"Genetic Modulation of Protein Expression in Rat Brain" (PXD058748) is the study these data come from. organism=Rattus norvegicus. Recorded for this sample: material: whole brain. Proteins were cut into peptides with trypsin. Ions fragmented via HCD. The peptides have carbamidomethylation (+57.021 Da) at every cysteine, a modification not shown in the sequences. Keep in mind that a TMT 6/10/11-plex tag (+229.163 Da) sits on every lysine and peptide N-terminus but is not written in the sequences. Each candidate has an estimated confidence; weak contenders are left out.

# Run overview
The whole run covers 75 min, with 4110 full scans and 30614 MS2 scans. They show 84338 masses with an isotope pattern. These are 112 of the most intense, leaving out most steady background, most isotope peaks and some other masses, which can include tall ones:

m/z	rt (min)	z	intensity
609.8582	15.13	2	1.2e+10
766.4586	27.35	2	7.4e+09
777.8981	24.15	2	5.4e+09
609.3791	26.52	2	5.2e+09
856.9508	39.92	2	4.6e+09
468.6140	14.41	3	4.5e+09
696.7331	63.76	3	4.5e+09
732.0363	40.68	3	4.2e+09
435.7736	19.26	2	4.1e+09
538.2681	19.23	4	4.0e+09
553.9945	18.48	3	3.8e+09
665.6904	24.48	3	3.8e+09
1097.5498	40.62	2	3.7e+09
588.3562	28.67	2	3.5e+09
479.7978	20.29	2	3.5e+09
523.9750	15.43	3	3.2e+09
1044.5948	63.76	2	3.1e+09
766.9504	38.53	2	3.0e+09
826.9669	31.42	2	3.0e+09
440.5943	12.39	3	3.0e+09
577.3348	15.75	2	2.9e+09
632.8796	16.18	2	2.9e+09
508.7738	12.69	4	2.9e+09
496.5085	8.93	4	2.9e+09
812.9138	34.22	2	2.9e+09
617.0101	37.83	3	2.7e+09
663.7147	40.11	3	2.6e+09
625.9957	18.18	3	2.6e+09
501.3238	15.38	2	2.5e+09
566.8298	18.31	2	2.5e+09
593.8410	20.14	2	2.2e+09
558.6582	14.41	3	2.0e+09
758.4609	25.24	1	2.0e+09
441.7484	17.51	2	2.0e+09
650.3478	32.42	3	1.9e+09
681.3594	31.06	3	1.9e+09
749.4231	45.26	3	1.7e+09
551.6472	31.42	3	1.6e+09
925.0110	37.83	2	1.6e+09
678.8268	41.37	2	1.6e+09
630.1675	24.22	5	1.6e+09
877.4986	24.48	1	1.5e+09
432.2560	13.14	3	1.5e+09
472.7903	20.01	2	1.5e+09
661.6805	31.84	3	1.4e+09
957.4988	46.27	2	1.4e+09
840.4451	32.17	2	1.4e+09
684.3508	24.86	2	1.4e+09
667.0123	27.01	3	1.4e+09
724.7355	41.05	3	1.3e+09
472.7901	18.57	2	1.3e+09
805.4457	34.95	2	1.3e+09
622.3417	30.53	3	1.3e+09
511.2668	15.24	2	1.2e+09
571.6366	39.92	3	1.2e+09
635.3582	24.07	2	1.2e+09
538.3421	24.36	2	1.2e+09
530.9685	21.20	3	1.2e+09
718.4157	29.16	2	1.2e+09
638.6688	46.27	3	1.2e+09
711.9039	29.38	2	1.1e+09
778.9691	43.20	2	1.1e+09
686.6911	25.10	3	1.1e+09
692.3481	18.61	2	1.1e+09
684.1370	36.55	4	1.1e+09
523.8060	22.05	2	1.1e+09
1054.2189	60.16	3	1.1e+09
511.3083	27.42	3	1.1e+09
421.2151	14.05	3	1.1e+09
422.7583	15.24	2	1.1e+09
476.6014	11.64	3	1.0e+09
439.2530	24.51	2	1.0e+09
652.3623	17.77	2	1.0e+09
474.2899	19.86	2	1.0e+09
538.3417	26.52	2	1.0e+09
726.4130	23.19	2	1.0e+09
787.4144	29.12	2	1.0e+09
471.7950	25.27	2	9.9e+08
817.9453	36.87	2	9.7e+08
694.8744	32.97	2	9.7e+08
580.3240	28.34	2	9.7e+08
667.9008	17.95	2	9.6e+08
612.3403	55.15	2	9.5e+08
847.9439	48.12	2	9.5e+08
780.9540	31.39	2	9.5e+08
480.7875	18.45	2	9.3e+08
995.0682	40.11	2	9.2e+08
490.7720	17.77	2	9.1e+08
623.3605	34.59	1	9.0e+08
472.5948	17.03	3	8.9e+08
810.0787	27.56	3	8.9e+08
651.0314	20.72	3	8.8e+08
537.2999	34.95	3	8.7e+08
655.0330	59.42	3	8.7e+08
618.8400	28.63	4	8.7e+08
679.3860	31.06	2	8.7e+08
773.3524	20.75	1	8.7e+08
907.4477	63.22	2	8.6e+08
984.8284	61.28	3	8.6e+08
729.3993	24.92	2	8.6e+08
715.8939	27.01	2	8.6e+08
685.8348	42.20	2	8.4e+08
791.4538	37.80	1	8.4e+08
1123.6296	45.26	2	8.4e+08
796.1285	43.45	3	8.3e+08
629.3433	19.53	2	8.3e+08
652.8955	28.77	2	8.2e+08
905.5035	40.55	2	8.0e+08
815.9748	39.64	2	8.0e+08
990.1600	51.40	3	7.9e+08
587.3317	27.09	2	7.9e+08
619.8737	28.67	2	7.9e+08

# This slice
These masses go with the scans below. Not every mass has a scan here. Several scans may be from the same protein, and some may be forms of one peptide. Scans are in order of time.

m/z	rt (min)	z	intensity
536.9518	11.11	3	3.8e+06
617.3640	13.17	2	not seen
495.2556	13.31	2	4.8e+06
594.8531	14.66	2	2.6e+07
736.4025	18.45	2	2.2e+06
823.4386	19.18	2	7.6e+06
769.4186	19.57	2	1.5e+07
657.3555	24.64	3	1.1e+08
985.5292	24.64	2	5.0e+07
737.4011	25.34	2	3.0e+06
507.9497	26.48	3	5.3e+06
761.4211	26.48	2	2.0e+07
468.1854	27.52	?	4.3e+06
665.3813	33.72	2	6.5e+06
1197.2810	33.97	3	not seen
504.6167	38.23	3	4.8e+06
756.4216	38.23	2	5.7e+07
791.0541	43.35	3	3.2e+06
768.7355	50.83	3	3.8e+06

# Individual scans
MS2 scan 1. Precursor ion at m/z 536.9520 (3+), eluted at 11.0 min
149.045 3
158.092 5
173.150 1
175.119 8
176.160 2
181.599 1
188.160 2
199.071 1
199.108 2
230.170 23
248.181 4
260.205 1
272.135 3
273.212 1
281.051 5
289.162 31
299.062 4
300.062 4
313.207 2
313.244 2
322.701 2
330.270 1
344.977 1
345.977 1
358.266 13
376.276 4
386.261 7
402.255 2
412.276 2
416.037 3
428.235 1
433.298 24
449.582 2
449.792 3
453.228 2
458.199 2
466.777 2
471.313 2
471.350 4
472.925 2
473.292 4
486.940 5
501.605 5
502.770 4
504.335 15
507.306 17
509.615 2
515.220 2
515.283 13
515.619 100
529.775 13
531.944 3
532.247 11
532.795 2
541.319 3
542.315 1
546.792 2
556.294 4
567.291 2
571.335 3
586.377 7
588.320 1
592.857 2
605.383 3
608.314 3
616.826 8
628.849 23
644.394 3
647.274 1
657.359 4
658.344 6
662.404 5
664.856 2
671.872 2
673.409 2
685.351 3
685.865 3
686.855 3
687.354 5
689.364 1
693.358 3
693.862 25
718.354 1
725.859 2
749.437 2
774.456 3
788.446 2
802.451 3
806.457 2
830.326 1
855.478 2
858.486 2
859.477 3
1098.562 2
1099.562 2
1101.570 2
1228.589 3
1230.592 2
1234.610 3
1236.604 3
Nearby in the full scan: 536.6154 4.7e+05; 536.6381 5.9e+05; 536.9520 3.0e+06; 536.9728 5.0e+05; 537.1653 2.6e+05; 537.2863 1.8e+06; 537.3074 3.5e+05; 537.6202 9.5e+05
Fragment annotation: y(1) 175.119, y(3) 289.162, y(5) 532.247, y(6) 647.274, y(7)++ 502.770, y(8)++ 567.291, y(9)++ 616.826, b(8)++ 689.364, y(1)-NH3 158.092, y(3)-NH3 272.135, y(5)-NH3 515.220, y(9)-NH3++ 608.314, b(2)-CH4SO 412.276, b(3)-CH4SO 541.319, precursor-CH4SO+++ 515.619, tag ion 230.170
Best hit: M(+15.99)VEKDQDGGR
Assignment confidence: probable
Alternatives: none found
From: Small ribosomal subunit protein eS19 (Rps19, P17074)

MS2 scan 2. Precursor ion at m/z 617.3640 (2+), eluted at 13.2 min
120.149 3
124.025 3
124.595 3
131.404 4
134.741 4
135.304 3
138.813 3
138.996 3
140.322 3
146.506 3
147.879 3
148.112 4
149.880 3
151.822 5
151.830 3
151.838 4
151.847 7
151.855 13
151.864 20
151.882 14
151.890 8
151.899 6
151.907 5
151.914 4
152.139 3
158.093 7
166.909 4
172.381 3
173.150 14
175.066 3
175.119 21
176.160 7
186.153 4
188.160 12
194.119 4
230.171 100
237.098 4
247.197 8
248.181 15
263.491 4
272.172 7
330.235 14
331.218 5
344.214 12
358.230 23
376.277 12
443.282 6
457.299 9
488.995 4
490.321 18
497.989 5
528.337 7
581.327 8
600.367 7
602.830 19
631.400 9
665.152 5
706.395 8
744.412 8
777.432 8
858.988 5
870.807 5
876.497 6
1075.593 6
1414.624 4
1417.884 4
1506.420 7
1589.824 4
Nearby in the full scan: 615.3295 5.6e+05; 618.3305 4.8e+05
Fragment annotation: y(1) 376.277, y(2) 490.321, y(4) 706.395, y(5) 777.432, y(6) 876.497, b(1) 358.230, b(2) 457.299, b(3) 528.337, b(5) 744.412, a(1) 330.235, tag ion 230.171
Best hit: QVATDNK
Assignment confidence: probable
Alternatives: none found
From: Rho guanine nucleotide exchange factor 12 (Arhgef12, Q5BMA6)

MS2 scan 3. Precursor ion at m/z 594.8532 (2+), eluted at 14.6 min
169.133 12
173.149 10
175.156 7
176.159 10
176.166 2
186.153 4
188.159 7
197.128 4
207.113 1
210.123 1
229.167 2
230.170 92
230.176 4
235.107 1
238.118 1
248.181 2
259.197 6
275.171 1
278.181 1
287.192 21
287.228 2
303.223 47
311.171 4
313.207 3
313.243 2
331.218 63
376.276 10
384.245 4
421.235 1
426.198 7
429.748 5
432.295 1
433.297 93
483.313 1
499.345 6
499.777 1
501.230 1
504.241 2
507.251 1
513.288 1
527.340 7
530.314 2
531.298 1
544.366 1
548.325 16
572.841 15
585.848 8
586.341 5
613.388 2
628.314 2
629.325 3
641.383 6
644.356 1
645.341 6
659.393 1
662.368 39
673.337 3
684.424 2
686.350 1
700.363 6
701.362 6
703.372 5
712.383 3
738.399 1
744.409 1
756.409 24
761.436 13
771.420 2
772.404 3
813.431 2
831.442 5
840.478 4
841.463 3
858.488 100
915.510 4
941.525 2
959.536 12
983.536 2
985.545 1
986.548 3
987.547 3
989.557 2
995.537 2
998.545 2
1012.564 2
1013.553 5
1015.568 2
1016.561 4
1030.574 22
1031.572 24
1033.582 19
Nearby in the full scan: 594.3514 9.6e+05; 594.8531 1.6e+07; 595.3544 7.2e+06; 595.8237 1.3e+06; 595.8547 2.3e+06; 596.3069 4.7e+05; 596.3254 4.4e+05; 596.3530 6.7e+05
Fragment annotation: y(1) 376.276, y(2) 433.297, y(3) 548.325, y(4) 662.368, y(5) 761.436, y(6) 858.488, y(6)++ 429.748, b(1) 331.218, b(3) 527.340, b(4) 641.383, b(5) 756.409, b(6) 813.431, y(3)-H2O 530.314, y(3)-NH3 531.298, y(4)-H2O 644.356, y(4)-NH3 645.341, y(5)-NH3 744.409, y(6)-H2O 840.478, y(6)-NH3 841.463, y(6)-NH3++ 421.235, b(5)-H2O 738.399, a(1) 303.223, a(3) 499.345, a(4) 613.388, precursor-H2O++ 585.848, precursor-NH3++ 586.341, int PV-CO 169.133, int PV 197.128, int PVN 311.171, int PVND 426.198, tag ion 230.170
Best hit: TPVNDGK
Assignment confidence: confident
Alternatives: none found
From: Neurexin-3 (Nrxn3, Q07310)

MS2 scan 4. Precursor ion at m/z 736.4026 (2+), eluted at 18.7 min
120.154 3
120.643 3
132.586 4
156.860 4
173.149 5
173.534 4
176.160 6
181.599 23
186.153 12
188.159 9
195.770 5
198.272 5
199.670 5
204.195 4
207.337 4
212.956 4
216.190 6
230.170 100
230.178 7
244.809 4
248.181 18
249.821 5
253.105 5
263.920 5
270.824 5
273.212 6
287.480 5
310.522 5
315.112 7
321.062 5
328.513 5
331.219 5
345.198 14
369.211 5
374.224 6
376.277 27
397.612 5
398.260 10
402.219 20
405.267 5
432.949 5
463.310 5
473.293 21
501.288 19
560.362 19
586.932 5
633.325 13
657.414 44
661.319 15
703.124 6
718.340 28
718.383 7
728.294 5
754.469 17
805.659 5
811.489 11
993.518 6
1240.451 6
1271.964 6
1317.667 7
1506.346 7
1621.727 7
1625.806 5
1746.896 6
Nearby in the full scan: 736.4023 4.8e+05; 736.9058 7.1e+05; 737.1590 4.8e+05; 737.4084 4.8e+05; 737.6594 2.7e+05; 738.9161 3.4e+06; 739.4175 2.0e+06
Fragment annotation: y(1) 376.277, y(2) 463.310, y(3) 560.362, y(4) 657.414, y(5) 754.469, y(6) 811.489, b(1) 345.198, b(2) 402.219, b(3) 501.288, b(4) 661.319, b(5) 718.340, a(2) 374.224, a(3) 473.293, a(4) 633.325, int CGP 315.112, tag ion 230.170
Best hit: DGVCGPPPSK
Assignment confidence: confident
Alternatives: none found
From: tRNA (cytosine(34)-C(5))-methyltransferase (Nsun2, D4A3S8)

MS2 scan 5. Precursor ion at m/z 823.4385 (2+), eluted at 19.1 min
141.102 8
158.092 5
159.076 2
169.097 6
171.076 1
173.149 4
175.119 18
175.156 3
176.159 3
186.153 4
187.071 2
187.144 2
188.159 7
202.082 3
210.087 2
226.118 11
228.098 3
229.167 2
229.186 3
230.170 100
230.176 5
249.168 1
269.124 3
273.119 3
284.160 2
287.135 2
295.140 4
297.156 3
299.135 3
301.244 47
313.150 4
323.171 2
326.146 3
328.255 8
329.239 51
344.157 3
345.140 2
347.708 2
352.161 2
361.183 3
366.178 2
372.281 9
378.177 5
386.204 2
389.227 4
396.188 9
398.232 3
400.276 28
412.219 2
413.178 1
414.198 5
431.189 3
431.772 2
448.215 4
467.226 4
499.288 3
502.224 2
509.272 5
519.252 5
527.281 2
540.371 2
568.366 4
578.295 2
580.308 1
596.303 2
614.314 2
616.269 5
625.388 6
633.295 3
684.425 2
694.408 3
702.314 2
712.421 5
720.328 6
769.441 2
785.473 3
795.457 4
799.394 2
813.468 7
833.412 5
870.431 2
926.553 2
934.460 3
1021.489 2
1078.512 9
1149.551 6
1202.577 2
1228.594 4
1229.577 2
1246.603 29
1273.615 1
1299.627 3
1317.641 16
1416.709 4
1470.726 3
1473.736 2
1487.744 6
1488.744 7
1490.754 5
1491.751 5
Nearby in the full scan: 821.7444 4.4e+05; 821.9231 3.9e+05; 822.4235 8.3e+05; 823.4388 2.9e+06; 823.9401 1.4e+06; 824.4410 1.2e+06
Fragment annotation: y(1) 175.119, y(3) 361.183, y(4) 448.215, y(5) 519.252, y(6) 633.295, y(7) 720.328, y(8) 833.412, y(9) 934.460, y(10) 1021.489, y(11) 1078.512, y(12) 1149.551, y(13) 1246.603, y(14) 1317.641, b(1) 329.239, b(2) 400.276, b(4) 568.366, b(5) 625.388, b(6) 712.421, b(7) 813.468, b(8) 926.553, y(1)-NH3 158.092, y(2)-NH3 287.135, y(3)-NH3 344.157, y(4)-NH3 431.189, y(5)-NH3 502.224, y(6)-NH3 616.269, y(7)-H2O 702.314, y(13)-H2O 1228.594, y(13)-NH3 1229.577, y(14)-H2O 1299.627, b(6)-H2O 694.408, b(7)-H2O 795.457, a(1) 301.244, a(2) 372.281, a(4) 540.371, a(6) 684.425, a(7) 785.473, int AP-CO 141.102, int AS 159.076, int AP 169.097, int GE 187.071, int SN 202.082, int PAG 226.118, int SNA 273.119, int APAG 297.156, int PAGS 313.150, int ASGE 345.140, int ISNA 386.204, int PAGST 414.198, int PAGSTI 527.281, tag ion 230.170
Best hit: VAPAGSTISNASGER
Assignment confidence: confident
Alternatives: none found
From: E3 ubiquitin-protein ligase MIB1 (Mib1, D3ZUV2)

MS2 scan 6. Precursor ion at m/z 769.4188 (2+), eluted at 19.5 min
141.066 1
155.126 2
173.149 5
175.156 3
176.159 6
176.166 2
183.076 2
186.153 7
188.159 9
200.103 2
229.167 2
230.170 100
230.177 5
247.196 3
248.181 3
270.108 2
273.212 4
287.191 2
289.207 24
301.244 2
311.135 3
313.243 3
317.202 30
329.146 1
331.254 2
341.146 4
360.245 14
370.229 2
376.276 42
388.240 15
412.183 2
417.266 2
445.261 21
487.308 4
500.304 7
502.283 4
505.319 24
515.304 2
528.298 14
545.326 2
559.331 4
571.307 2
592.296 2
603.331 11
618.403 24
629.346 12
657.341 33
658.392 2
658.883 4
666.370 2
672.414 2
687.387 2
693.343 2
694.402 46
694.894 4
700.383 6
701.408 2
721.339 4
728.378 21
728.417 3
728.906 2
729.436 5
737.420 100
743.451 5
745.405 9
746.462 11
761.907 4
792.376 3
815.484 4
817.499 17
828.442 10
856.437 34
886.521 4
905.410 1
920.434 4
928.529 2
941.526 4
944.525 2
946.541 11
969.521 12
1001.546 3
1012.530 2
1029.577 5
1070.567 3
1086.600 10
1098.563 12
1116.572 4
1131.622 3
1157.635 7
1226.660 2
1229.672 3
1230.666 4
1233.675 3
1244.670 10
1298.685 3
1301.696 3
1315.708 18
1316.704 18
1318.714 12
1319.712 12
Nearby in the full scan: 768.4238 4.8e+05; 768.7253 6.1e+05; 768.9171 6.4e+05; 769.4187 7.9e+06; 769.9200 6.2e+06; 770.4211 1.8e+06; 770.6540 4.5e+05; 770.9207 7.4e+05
Fragment annotation: y(1) 376.276, y(2) 505.319, y(3) 618.403, y(4) 746.462, y(5) 817.499, y(6) 946.541, b(1) 317.202, b(2) 388.240, b(3) 445.261, b(4) 592.296, b(5) 721.339, b(6) 792.376, b(7) 920.434, y(2)-H2O 487.308, y(4)-NH3 729.436, y(6)-H2O 928.529, y(7)-CH4SO 1029.577, y(8)-CH4SO 1086.600, y(9)-CH4SO 1157.635, b(2)-H2O 370.229, b(4)-CH4SO 528.298, b(5)-CH4SO 657.341, b(6)-CH4SO 728.378, b(7)-CH4SO 856.437, b(8)-CH4SO 969.521, b(9)-CH4SO 1098.563, a(1) 289.207, a(2) 360.245, a(3) 417.266, a(5) 693.343, precursor-CH4SO++ 737.420, int EAQ-H2O 311.135, int EAQ 329.146, tag ion 230.170
Best hit: SAGM(+15.99)EAQLEK
Assignment confidence: confident
Alternatives: none found
From: Cortactin-binding protein 2 (Cttnbp2, Q2IBD4)

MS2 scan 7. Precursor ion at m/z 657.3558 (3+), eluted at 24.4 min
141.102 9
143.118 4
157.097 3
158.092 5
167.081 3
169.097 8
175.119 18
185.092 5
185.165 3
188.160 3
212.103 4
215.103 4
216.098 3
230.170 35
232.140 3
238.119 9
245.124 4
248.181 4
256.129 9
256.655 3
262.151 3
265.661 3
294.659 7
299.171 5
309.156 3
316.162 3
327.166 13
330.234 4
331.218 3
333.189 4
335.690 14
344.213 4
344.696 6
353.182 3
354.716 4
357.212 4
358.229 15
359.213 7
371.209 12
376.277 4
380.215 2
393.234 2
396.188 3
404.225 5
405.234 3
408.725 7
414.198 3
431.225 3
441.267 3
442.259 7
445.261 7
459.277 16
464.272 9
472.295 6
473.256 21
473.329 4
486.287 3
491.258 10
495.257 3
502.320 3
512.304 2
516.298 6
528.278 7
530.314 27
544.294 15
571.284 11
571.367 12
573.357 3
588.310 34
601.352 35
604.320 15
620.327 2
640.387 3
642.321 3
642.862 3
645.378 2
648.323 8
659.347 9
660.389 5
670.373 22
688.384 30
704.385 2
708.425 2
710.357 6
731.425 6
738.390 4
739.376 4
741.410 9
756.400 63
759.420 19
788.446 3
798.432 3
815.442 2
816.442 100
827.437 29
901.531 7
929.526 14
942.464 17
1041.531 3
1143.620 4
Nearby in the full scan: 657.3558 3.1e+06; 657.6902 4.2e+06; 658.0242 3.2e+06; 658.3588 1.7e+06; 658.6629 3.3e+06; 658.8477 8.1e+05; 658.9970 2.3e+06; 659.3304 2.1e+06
Fragment annotation: y(1) 175.119, y(2) 262.151, y(3) 333.189, y(4) 404.225, y(5) 491.258, y(6) 588.310, y(6)++ 294.659, y(7) 659.347, y(8) 756.400, y(9) 827.437, y(10) 942.464, y(11) 1041.531, b(1) 358.229, b(2) 459.277, b(3) 530.314, b(4) 601.352, b(5) 688.384, b(6) 759.420, b(7) 816.442, b(8) 929.526, b(10) 1143.620, y(1)-NH3 158.092, y(2)-NH3 245.124, y(3)-NH3 316.162, y(6)-NH3 571.284, y(7)-NH3 642.321, y(8)-H2O 738.390, y(8)-NH3 739.376, b(2)-H2O 441.267, b(3)-H2O 512.304, b(5)-H2O 670.373, b(6)-H2O 741.410, b(7)-H2O 798.432, a(1) 330.234, a(3) 502.320, a(4) 573.357, a(5) 660.389, a(6) 731.425, a(7) 788.446, a(8) 901.531, int AP-CO 141.102, int PS-CO 157.097, int PS-H2O 167.081, int AP 169.097, int PS 185.092, int VD 215.103, int SAG 216.098, int APS-H2O 238.119, int APS 256.129, int APSA 327.166, int PAPS 353.182, int PSAAS 414.198, int PAPSAA 495.257, tag ion 230.170
Best hit: QTAASAGLVDAPAPSAASR
Assignment confidence: confident
Alternatives: none found
From: Synapsin-2 (Syn2, Q63537)

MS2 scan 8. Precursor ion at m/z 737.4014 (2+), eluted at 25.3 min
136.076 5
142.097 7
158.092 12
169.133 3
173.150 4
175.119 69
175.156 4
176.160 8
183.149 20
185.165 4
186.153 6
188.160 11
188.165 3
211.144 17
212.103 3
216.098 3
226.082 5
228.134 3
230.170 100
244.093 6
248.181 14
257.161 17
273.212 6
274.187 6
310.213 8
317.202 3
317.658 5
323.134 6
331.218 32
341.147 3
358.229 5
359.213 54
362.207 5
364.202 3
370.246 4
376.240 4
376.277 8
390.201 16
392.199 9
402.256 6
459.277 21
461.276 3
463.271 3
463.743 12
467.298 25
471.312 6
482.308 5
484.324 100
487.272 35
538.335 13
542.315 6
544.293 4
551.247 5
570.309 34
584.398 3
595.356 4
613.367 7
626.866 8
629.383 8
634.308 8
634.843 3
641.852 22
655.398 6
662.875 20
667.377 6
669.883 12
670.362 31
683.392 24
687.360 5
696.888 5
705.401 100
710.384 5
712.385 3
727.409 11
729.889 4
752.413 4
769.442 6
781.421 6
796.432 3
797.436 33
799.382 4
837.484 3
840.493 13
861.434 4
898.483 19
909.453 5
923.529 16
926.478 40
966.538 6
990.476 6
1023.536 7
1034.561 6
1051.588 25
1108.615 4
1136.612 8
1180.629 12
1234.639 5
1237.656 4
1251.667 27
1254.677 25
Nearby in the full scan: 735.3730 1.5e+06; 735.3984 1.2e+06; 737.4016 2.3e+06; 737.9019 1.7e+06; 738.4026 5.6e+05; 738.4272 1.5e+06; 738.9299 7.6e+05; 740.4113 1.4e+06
Fragment annotation: y(1) 175.119, y(2) 274.187, y(4) 484.324, y(5) 613.367, y(6) 727.409, y(7) 840.493, b(1) 359.213, b(2) 487.272, b(3) 634.308, b(5) 861.434, b(6) 990.476, y(1)-NH3 158.092, y(2)-NH3 257.161, y(3)-NH3 370.246, y(4)-NH3 467.298, y(5)-H2O 595.356, y(6)-NH3 710.384, y(8)-CH4SO 923.529, y(9)-CH4SO 1051.588, b(3)-CH4SO 570.309, b(4)-CH4SO 683.392, b(5)-CH4SO 797.436, b(6)-CH4SO 926.478, b(7)-CH4SO 1023.536, b(8)-CH4SO 1136.612, a(1) 331.218, a(2) 459.277, precursor-CH4SO++ 705.401, int PLV 310.213, int NEP-H2O 323.134, int NEP 341.147, tag ion 230.170
Best hit: EQM(+15.99)LNEPLVR
Assignment confidence: confident
Alternatives: none found
From: Gigaxonin (Gan, A6IZH1)

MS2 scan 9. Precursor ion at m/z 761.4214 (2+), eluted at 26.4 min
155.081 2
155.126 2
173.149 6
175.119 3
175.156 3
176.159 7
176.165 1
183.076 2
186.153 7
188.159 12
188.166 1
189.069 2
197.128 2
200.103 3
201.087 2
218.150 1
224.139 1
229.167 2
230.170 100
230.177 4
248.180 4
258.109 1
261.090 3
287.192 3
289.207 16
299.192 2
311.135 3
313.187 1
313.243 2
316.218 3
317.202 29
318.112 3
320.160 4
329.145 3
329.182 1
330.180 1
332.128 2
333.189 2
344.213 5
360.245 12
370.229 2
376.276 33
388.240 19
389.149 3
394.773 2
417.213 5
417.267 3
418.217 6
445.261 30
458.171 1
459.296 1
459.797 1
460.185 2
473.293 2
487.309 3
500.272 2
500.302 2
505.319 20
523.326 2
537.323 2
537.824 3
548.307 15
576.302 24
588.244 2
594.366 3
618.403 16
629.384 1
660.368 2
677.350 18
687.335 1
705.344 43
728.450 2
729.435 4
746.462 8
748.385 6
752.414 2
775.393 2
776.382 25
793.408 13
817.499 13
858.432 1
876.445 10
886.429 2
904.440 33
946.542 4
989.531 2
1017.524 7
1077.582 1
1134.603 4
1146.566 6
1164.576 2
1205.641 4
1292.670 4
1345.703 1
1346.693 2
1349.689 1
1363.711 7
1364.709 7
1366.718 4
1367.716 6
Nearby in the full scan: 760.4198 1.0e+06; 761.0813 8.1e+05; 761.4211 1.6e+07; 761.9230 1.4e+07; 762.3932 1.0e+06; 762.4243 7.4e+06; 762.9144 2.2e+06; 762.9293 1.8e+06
Compared with scan 6, this peptide measures about 15.99 Da lighter. The peaks in common include scan 6's b(2), b(3), y(1), y(2), y(3), y(4), y(5) and y(6). Shifted by that mass: that scan's b(4) to 576.302, b(5) to 705.344, b(6) to 776.382, b(7) to 904.440.
Fragment annotation: y(1) 376.276, y(2) 505.319, y(3) 618.403, y(4) 746.462, y(5) 817.499, y(6) 946.542, y(7) 1077.582, y(8) 1134.603, y(9) 1205.641, b(1) 317.202, b(2) 388.240, b(3) 445.261, b(4) 576.302, b(5) 705.344, b(6) 776.382, b(7) 904.440, b(8) 1017.524, b(9) 1146.566, y(2)-H2O 487.309, y(4)-H2O 728.450, y(4)-NH3 729.435, b(2)-H2O 370.229, b(5)-H2O 687.335, b(7)-H2O 886.429, a(1) 289.207, a(2) 360.245, a(3) 417.267, a(4) 548.307, a(5) 677.350, a(6) 748.385, a(7) 876.445, a(8) 989.531, precursor-H2O++ 752.414, int EA-H2O 183.076, int GM 189.069, int AQ 200.103, int EA 201.087, int ME 261.090, int EAQ-H2O 311.135, int AQL 313.187, int GME 318.112, int EAQ 329.145, int MEA 332.128, int AGME 389.149, int MEAQ 460.185, tag ion 230.170
Best hit: SAGMEAQLEK
Assignment confidence: confident
Alternatives: none found
From: Cortactin-binding protein 2 (Cttnbp2, Q2IBD4)

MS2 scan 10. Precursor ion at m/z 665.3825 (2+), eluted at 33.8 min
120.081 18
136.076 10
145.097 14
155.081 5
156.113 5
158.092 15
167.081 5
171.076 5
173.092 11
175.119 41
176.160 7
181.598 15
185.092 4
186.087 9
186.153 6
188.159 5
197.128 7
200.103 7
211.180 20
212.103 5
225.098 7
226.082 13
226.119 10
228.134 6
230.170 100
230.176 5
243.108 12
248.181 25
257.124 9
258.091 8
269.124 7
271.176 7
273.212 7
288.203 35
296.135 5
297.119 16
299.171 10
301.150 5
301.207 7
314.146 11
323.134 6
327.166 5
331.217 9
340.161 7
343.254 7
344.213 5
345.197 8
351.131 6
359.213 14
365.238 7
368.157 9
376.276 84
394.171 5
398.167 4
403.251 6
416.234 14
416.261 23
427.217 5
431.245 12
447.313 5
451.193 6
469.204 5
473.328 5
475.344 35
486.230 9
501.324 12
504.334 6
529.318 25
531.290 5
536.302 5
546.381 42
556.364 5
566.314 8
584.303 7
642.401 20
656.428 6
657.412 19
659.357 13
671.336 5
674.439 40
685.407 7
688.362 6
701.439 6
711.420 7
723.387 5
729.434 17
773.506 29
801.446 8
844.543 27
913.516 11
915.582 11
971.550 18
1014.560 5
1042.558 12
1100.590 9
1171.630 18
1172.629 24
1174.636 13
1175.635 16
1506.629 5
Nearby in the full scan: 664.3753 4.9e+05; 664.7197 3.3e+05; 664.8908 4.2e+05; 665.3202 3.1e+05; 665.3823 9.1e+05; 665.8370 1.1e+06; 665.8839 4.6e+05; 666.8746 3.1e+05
Fragment annotation: y(1) 175.119, y(2) 288.203, y(6) 688.362, y(7) 801.446, y(9) 971.550, b(1) 359.213, b(2) 416.234, b(3) 529.318, b(4) 642.401, b(5) 729.434, b(7) 913.516, b(8) 1042.558, y(1)-NH3 158.092, y(2)-NH3 271.176, y(5)-NH3 584.303, y(6)-NH3 671.336, b(5)-H2O 711.420, a(1) 331.217, a(3) 501.324, a(5) 701.439, a(8) 1014.560, int PSEL 427.217, tag ion 230.170
Best hit: EGILSPSELR
Assignment confidence: confident
Alternatives: none found
From: Rho guanine nucleotide exchange factor 12 (Arhgef12, Q5BMA6)

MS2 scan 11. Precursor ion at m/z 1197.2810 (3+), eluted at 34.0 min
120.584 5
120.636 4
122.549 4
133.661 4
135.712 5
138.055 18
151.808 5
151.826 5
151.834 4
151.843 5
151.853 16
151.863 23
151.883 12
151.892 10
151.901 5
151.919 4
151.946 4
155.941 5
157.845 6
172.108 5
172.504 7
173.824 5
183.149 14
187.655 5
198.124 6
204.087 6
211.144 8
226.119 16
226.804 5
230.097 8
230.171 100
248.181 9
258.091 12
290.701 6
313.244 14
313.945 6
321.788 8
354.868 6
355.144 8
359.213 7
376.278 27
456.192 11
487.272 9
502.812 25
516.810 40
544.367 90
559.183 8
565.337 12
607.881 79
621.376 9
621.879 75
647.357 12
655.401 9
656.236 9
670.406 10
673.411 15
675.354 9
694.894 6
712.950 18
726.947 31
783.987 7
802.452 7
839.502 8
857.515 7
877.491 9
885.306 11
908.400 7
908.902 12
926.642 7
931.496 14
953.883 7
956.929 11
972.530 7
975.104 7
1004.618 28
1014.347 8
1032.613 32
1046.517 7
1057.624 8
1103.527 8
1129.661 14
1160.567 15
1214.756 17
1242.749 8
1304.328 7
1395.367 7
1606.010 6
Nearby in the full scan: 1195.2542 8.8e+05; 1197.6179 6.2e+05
Fragment annotation: y(1) 376.278, y(3) 544.367, y(4) 673.411, y(5) 802.452, y(6) 931.496, y(7) 1046.517, y(8) 1160.567, y(14)++ 908.400, y(15)++ 956.929, b(1) 359.213, b(2) 487.272, b(4) 675.354, b(5) 1032.613, b(5)++ 516.810, b(6) 1129.661, b(6)++ 565.337, b(7) 1242.749, b(7)++ 621.879, b(8)++ 670.406, b(9)++ 726.947, b(11)++ 839.502, y(4)-H2O 655.401, a(4) 647.357, a(5) 1004.618, a(7) 1214.756, int PPC 355.144, int PCEGD 559.183, int PPCEGD 656.236, tag ion 230.171, y(14)++ isotope 908.902
Best hit: EQSTKPIPLPQPPPCEGDNDEEEPAK
Assignment confidence: confident
Alternatives: none found
From: Rho guanine nucleotide exchange factor 12 (Arhgef12, Q5BMA6)

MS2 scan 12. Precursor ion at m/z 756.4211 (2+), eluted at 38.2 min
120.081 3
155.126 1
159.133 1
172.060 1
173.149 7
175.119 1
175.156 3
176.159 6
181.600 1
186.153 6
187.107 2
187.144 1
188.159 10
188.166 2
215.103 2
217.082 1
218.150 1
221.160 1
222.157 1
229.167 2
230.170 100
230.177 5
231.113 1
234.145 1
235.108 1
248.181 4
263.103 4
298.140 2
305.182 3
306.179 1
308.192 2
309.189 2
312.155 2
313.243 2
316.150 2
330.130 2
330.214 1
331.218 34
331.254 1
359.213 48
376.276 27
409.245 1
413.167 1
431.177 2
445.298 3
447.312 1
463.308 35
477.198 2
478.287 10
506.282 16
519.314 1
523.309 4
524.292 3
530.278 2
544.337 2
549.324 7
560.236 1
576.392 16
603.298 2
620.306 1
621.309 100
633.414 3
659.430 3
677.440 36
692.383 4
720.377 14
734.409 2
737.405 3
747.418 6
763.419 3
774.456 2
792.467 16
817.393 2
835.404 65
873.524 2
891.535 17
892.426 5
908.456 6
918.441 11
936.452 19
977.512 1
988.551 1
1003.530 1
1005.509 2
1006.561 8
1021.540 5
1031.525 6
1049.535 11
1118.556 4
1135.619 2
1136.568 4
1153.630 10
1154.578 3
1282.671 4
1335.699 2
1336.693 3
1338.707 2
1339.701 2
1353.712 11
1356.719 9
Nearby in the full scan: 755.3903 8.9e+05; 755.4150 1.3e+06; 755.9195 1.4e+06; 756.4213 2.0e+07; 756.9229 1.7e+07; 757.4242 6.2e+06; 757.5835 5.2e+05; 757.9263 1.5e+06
Fragment annotation: y(1) 376.276, y(2) 463.308, y(3) 576.392, y(4) 677.440, y(5) 792.467, y(6) 891.535, y(7) 1006.561, y(8) 1153.630, b(1) 359.213, b(2) 506.282, b(3) 621.309, b(4) 720.377, b(5) 835.404, b(6) 936.452, b(7) 1049.535, b(8) 1136.568, y(2)-H2O 445.298, y(4)-H2O 659.430, y(4)-H2O++ 330.214, y(5)-H2O 774.456, y(6)-H2O 873.524, y(7)-H2O 988.551, y(8)-H2O 1135.619, b(3)-H2O 603.298, b(5)-H2O 817.393, b(6)-H2O 918.441, b(7)-H2O 1031.525, b(8)-H2O 1118.556, a(1) 331.218, a(2) 478.287, a(4) 692.383, a(6) 908.456, a(7) 1021.540, precursor-H2O++ 747.418, int DV-CO 187.107, int DV 215.103, int DT 217.082, int FD-CO 235.108, int FD 263.103, int VDT-H2O 298.140, int VDT 316.150, int DVD 330.130, int DVDT 431.177, int FDVD 477.198, Imm-F 120.081, tag ion 230.170
Best hit: EFDVDTLSK
Assignment confidence: confident
Alternatives: none found
From: Cortactin-binding protein 2 (Cttnbp2, Q2IBD4)

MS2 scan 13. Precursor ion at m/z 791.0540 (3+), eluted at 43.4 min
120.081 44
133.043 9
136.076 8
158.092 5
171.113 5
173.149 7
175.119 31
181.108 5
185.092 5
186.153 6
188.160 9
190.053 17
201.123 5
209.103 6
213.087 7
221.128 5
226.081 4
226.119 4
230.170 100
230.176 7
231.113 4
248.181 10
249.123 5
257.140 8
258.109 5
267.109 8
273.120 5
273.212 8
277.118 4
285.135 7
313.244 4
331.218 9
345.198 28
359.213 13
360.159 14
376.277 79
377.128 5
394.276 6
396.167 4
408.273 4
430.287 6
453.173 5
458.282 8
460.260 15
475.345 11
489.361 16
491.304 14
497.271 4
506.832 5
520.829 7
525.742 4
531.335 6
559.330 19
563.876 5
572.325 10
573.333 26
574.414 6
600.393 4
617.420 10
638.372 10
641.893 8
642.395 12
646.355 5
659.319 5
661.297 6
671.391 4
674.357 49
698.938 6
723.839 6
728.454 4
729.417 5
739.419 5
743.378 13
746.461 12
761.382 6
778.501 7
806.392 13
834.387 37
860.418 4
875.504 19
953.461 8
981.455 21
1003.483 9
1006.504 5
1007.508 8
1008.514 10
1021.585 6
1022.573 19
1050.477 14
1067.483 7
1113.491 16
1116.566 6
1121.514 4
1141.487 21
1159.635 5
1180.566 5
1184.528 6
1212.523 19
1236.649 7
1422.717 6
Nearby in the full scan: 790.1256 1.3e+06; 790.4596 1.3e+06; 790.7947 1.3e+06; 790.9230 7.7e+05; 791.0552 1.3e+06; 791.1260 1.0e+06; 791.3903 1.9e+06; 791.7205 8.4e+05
Fragment annotation: y(1) 376.277, y(2) 489.361, y(3) 617.420, y(4) 746.461, y(5) 875.504, y(6) 1022.573, y(7) 1159.635, b(1) 359.213, b(2) 460.260, b(3) 559.330, b(4) 674.357, b(5) 834.387, b(6) 981.455, b(7) 1141.487, b(8) 1212.523, y(3)-NH3 600.393, y(4)-H2O 728.454, a(1) 331.218, a(3) 531.335, a(5) 806.392, a(6) 953.461, a(7) 1113.491, a(8) 1184.528, Imm-F 120.081, Imm-C(cam) 133.043, tag ion 230.170
Best hit: ETVDCFCAHFEEQLK
Assignment confidence: confident
Alternatives: none found
From: Inositol polyphosphate-5-phosphatase F (Inpp5f, A0A8I5ZLP4)

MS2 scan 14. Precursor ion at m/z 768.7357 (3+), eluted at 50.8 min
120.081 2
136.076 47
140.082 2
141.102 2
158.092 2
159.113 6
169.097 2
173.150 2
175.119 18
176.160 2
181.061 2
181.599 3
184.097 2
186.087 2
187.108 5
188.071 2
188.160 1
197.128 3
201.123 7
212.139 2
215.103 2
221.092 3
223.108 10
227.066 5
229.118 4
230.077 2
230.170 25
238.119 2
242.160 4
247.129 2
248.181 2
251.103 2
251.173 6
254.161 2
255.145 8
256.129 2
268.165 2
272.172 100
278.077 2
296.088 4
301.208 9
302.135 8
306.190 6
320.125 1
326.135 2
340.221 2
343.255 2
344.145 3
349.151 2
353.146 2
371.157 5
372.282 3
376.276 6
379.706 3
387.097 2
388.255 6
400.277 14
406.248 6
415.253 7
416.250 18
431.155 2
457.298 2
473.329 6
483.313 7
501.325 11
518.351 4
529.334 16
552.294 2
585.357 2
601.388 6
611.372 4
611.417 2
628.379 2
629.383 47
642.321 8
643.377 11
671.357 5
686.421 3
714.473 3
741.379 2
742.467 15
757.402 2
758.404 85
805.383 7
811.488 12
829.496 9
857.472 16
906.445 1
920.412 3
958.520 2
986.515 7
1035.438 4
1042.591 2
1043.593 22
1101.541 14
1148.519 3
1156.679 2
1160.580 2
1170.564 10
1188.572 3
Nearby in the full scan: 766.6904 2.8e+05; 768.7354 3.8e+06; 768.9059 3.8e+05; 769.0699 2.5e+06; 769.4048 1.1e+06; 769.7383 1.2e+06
Fragment annotation: y(1) 175.119, y(2) 272.172, y(6) 642.321, y(7) 805.383, y(8) 920.412, y(9) 1035.438, y(10) 1148.519, b(1) 301.208, b(2) 400.277, b(3) 501.325, b(4) 629.383, b(5) 742.467, b(6) 829.496, b(8) 1043.593, b(9) 1156.679, y(1)-NH3 158.092, y(2)-H2O 254.161, y(2)-NH3 255.145, b(3)-H2O 483.313, b(4)-H2O 611.372, b(6)-H2O 811.488, a(2) 372.282, a(3) 473.329, a(4) 601.388, a(5) 714.473, int PA-CO 141.102, int SV-CO 159.113, int PA 169.097, int SV 187.108, int VT 201.123, int VD 215.103, int DL 229.118, int PAS-H2O 238.119, int PAS 256.129, int SVD 302.135, int IDD 344.145, int PASD 371.157, Imm-Y 136.076, tag ion 230.170
Best hit: AVTQISVDLIDDYPASDPR
Assignment confidence: confident
Alternatives: none found
From: Nuclear pore complex protein Nup133 (Nup133, D3Z8B2)

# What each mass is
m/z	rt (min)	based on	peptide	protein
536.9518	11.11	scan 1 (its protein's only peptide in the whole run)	M(+15.99)VEKDQDGGR	Rps19 (rests on one peptide)
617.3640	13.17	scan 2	QVATDNK	Arhgef12
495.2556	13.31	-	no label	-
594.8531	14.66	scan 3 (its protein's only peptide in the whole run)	TPVNDGK	Nrxn3 (rests on one peptide)
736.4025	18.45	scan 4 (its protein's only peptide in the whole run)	DGVCGPPPSK	Nsun2 (rests on one peptide)
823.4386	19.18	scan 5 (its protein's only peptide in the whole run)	VAPAGSTISNASGER	Mib1 (rests on one peptide)
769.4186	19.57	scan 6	SAGM(+15.99)EAQLEK	Cttnbp2
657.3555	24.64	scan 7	QTAASAGLVDAPAPSAASR	Syn2
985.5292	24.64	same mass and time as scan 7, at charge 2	QTAASAGLVDAPAPSAASR	Syn2
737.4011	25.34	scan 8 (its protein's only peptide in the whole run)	EQM(+15.99)LNEPLVR	Gan (rests on one peptide)
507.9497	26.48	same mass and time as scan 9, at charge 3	SAGMEAQLEK	Cttnbp2
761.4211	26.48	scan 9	SAGMEAQLEK	Cttnbp2
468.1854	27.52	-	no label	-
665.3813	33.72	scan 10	EGILSPSELR	Arhgef12
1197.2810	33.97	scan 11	EQSTKPIPLPQPPPCEGDNDEEEPAK	Arhgef12
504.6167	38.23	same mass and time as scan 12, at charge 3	EFDVDTLSK	Cttnbp2
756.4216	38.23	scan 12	EFDVDTLSK	Cttnbp2
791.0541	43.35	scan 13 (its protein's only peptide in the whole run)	ETVDCFCAHFEEQLK	Inpp5f (rests on one peptide)
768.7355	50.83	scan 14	AVTQISVDLIDDYPASDPR	Nup133

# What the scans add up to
- Scans 2, 10 and 11: 3 peptides of Rho guanine nucleotide exchange factor 12 (Arhgef12, Q5BMA6). These scans cover residues 820-829, 1089-1095 and 1136-1161 of its 1546 residues.
- Scans 6, 9 and 12: 2 peptides of Cortactin-binding protein 2 (Cttnbp2, Q2IBD4). These scans cover residues 30-38 and 219-228 of its 1649 residues.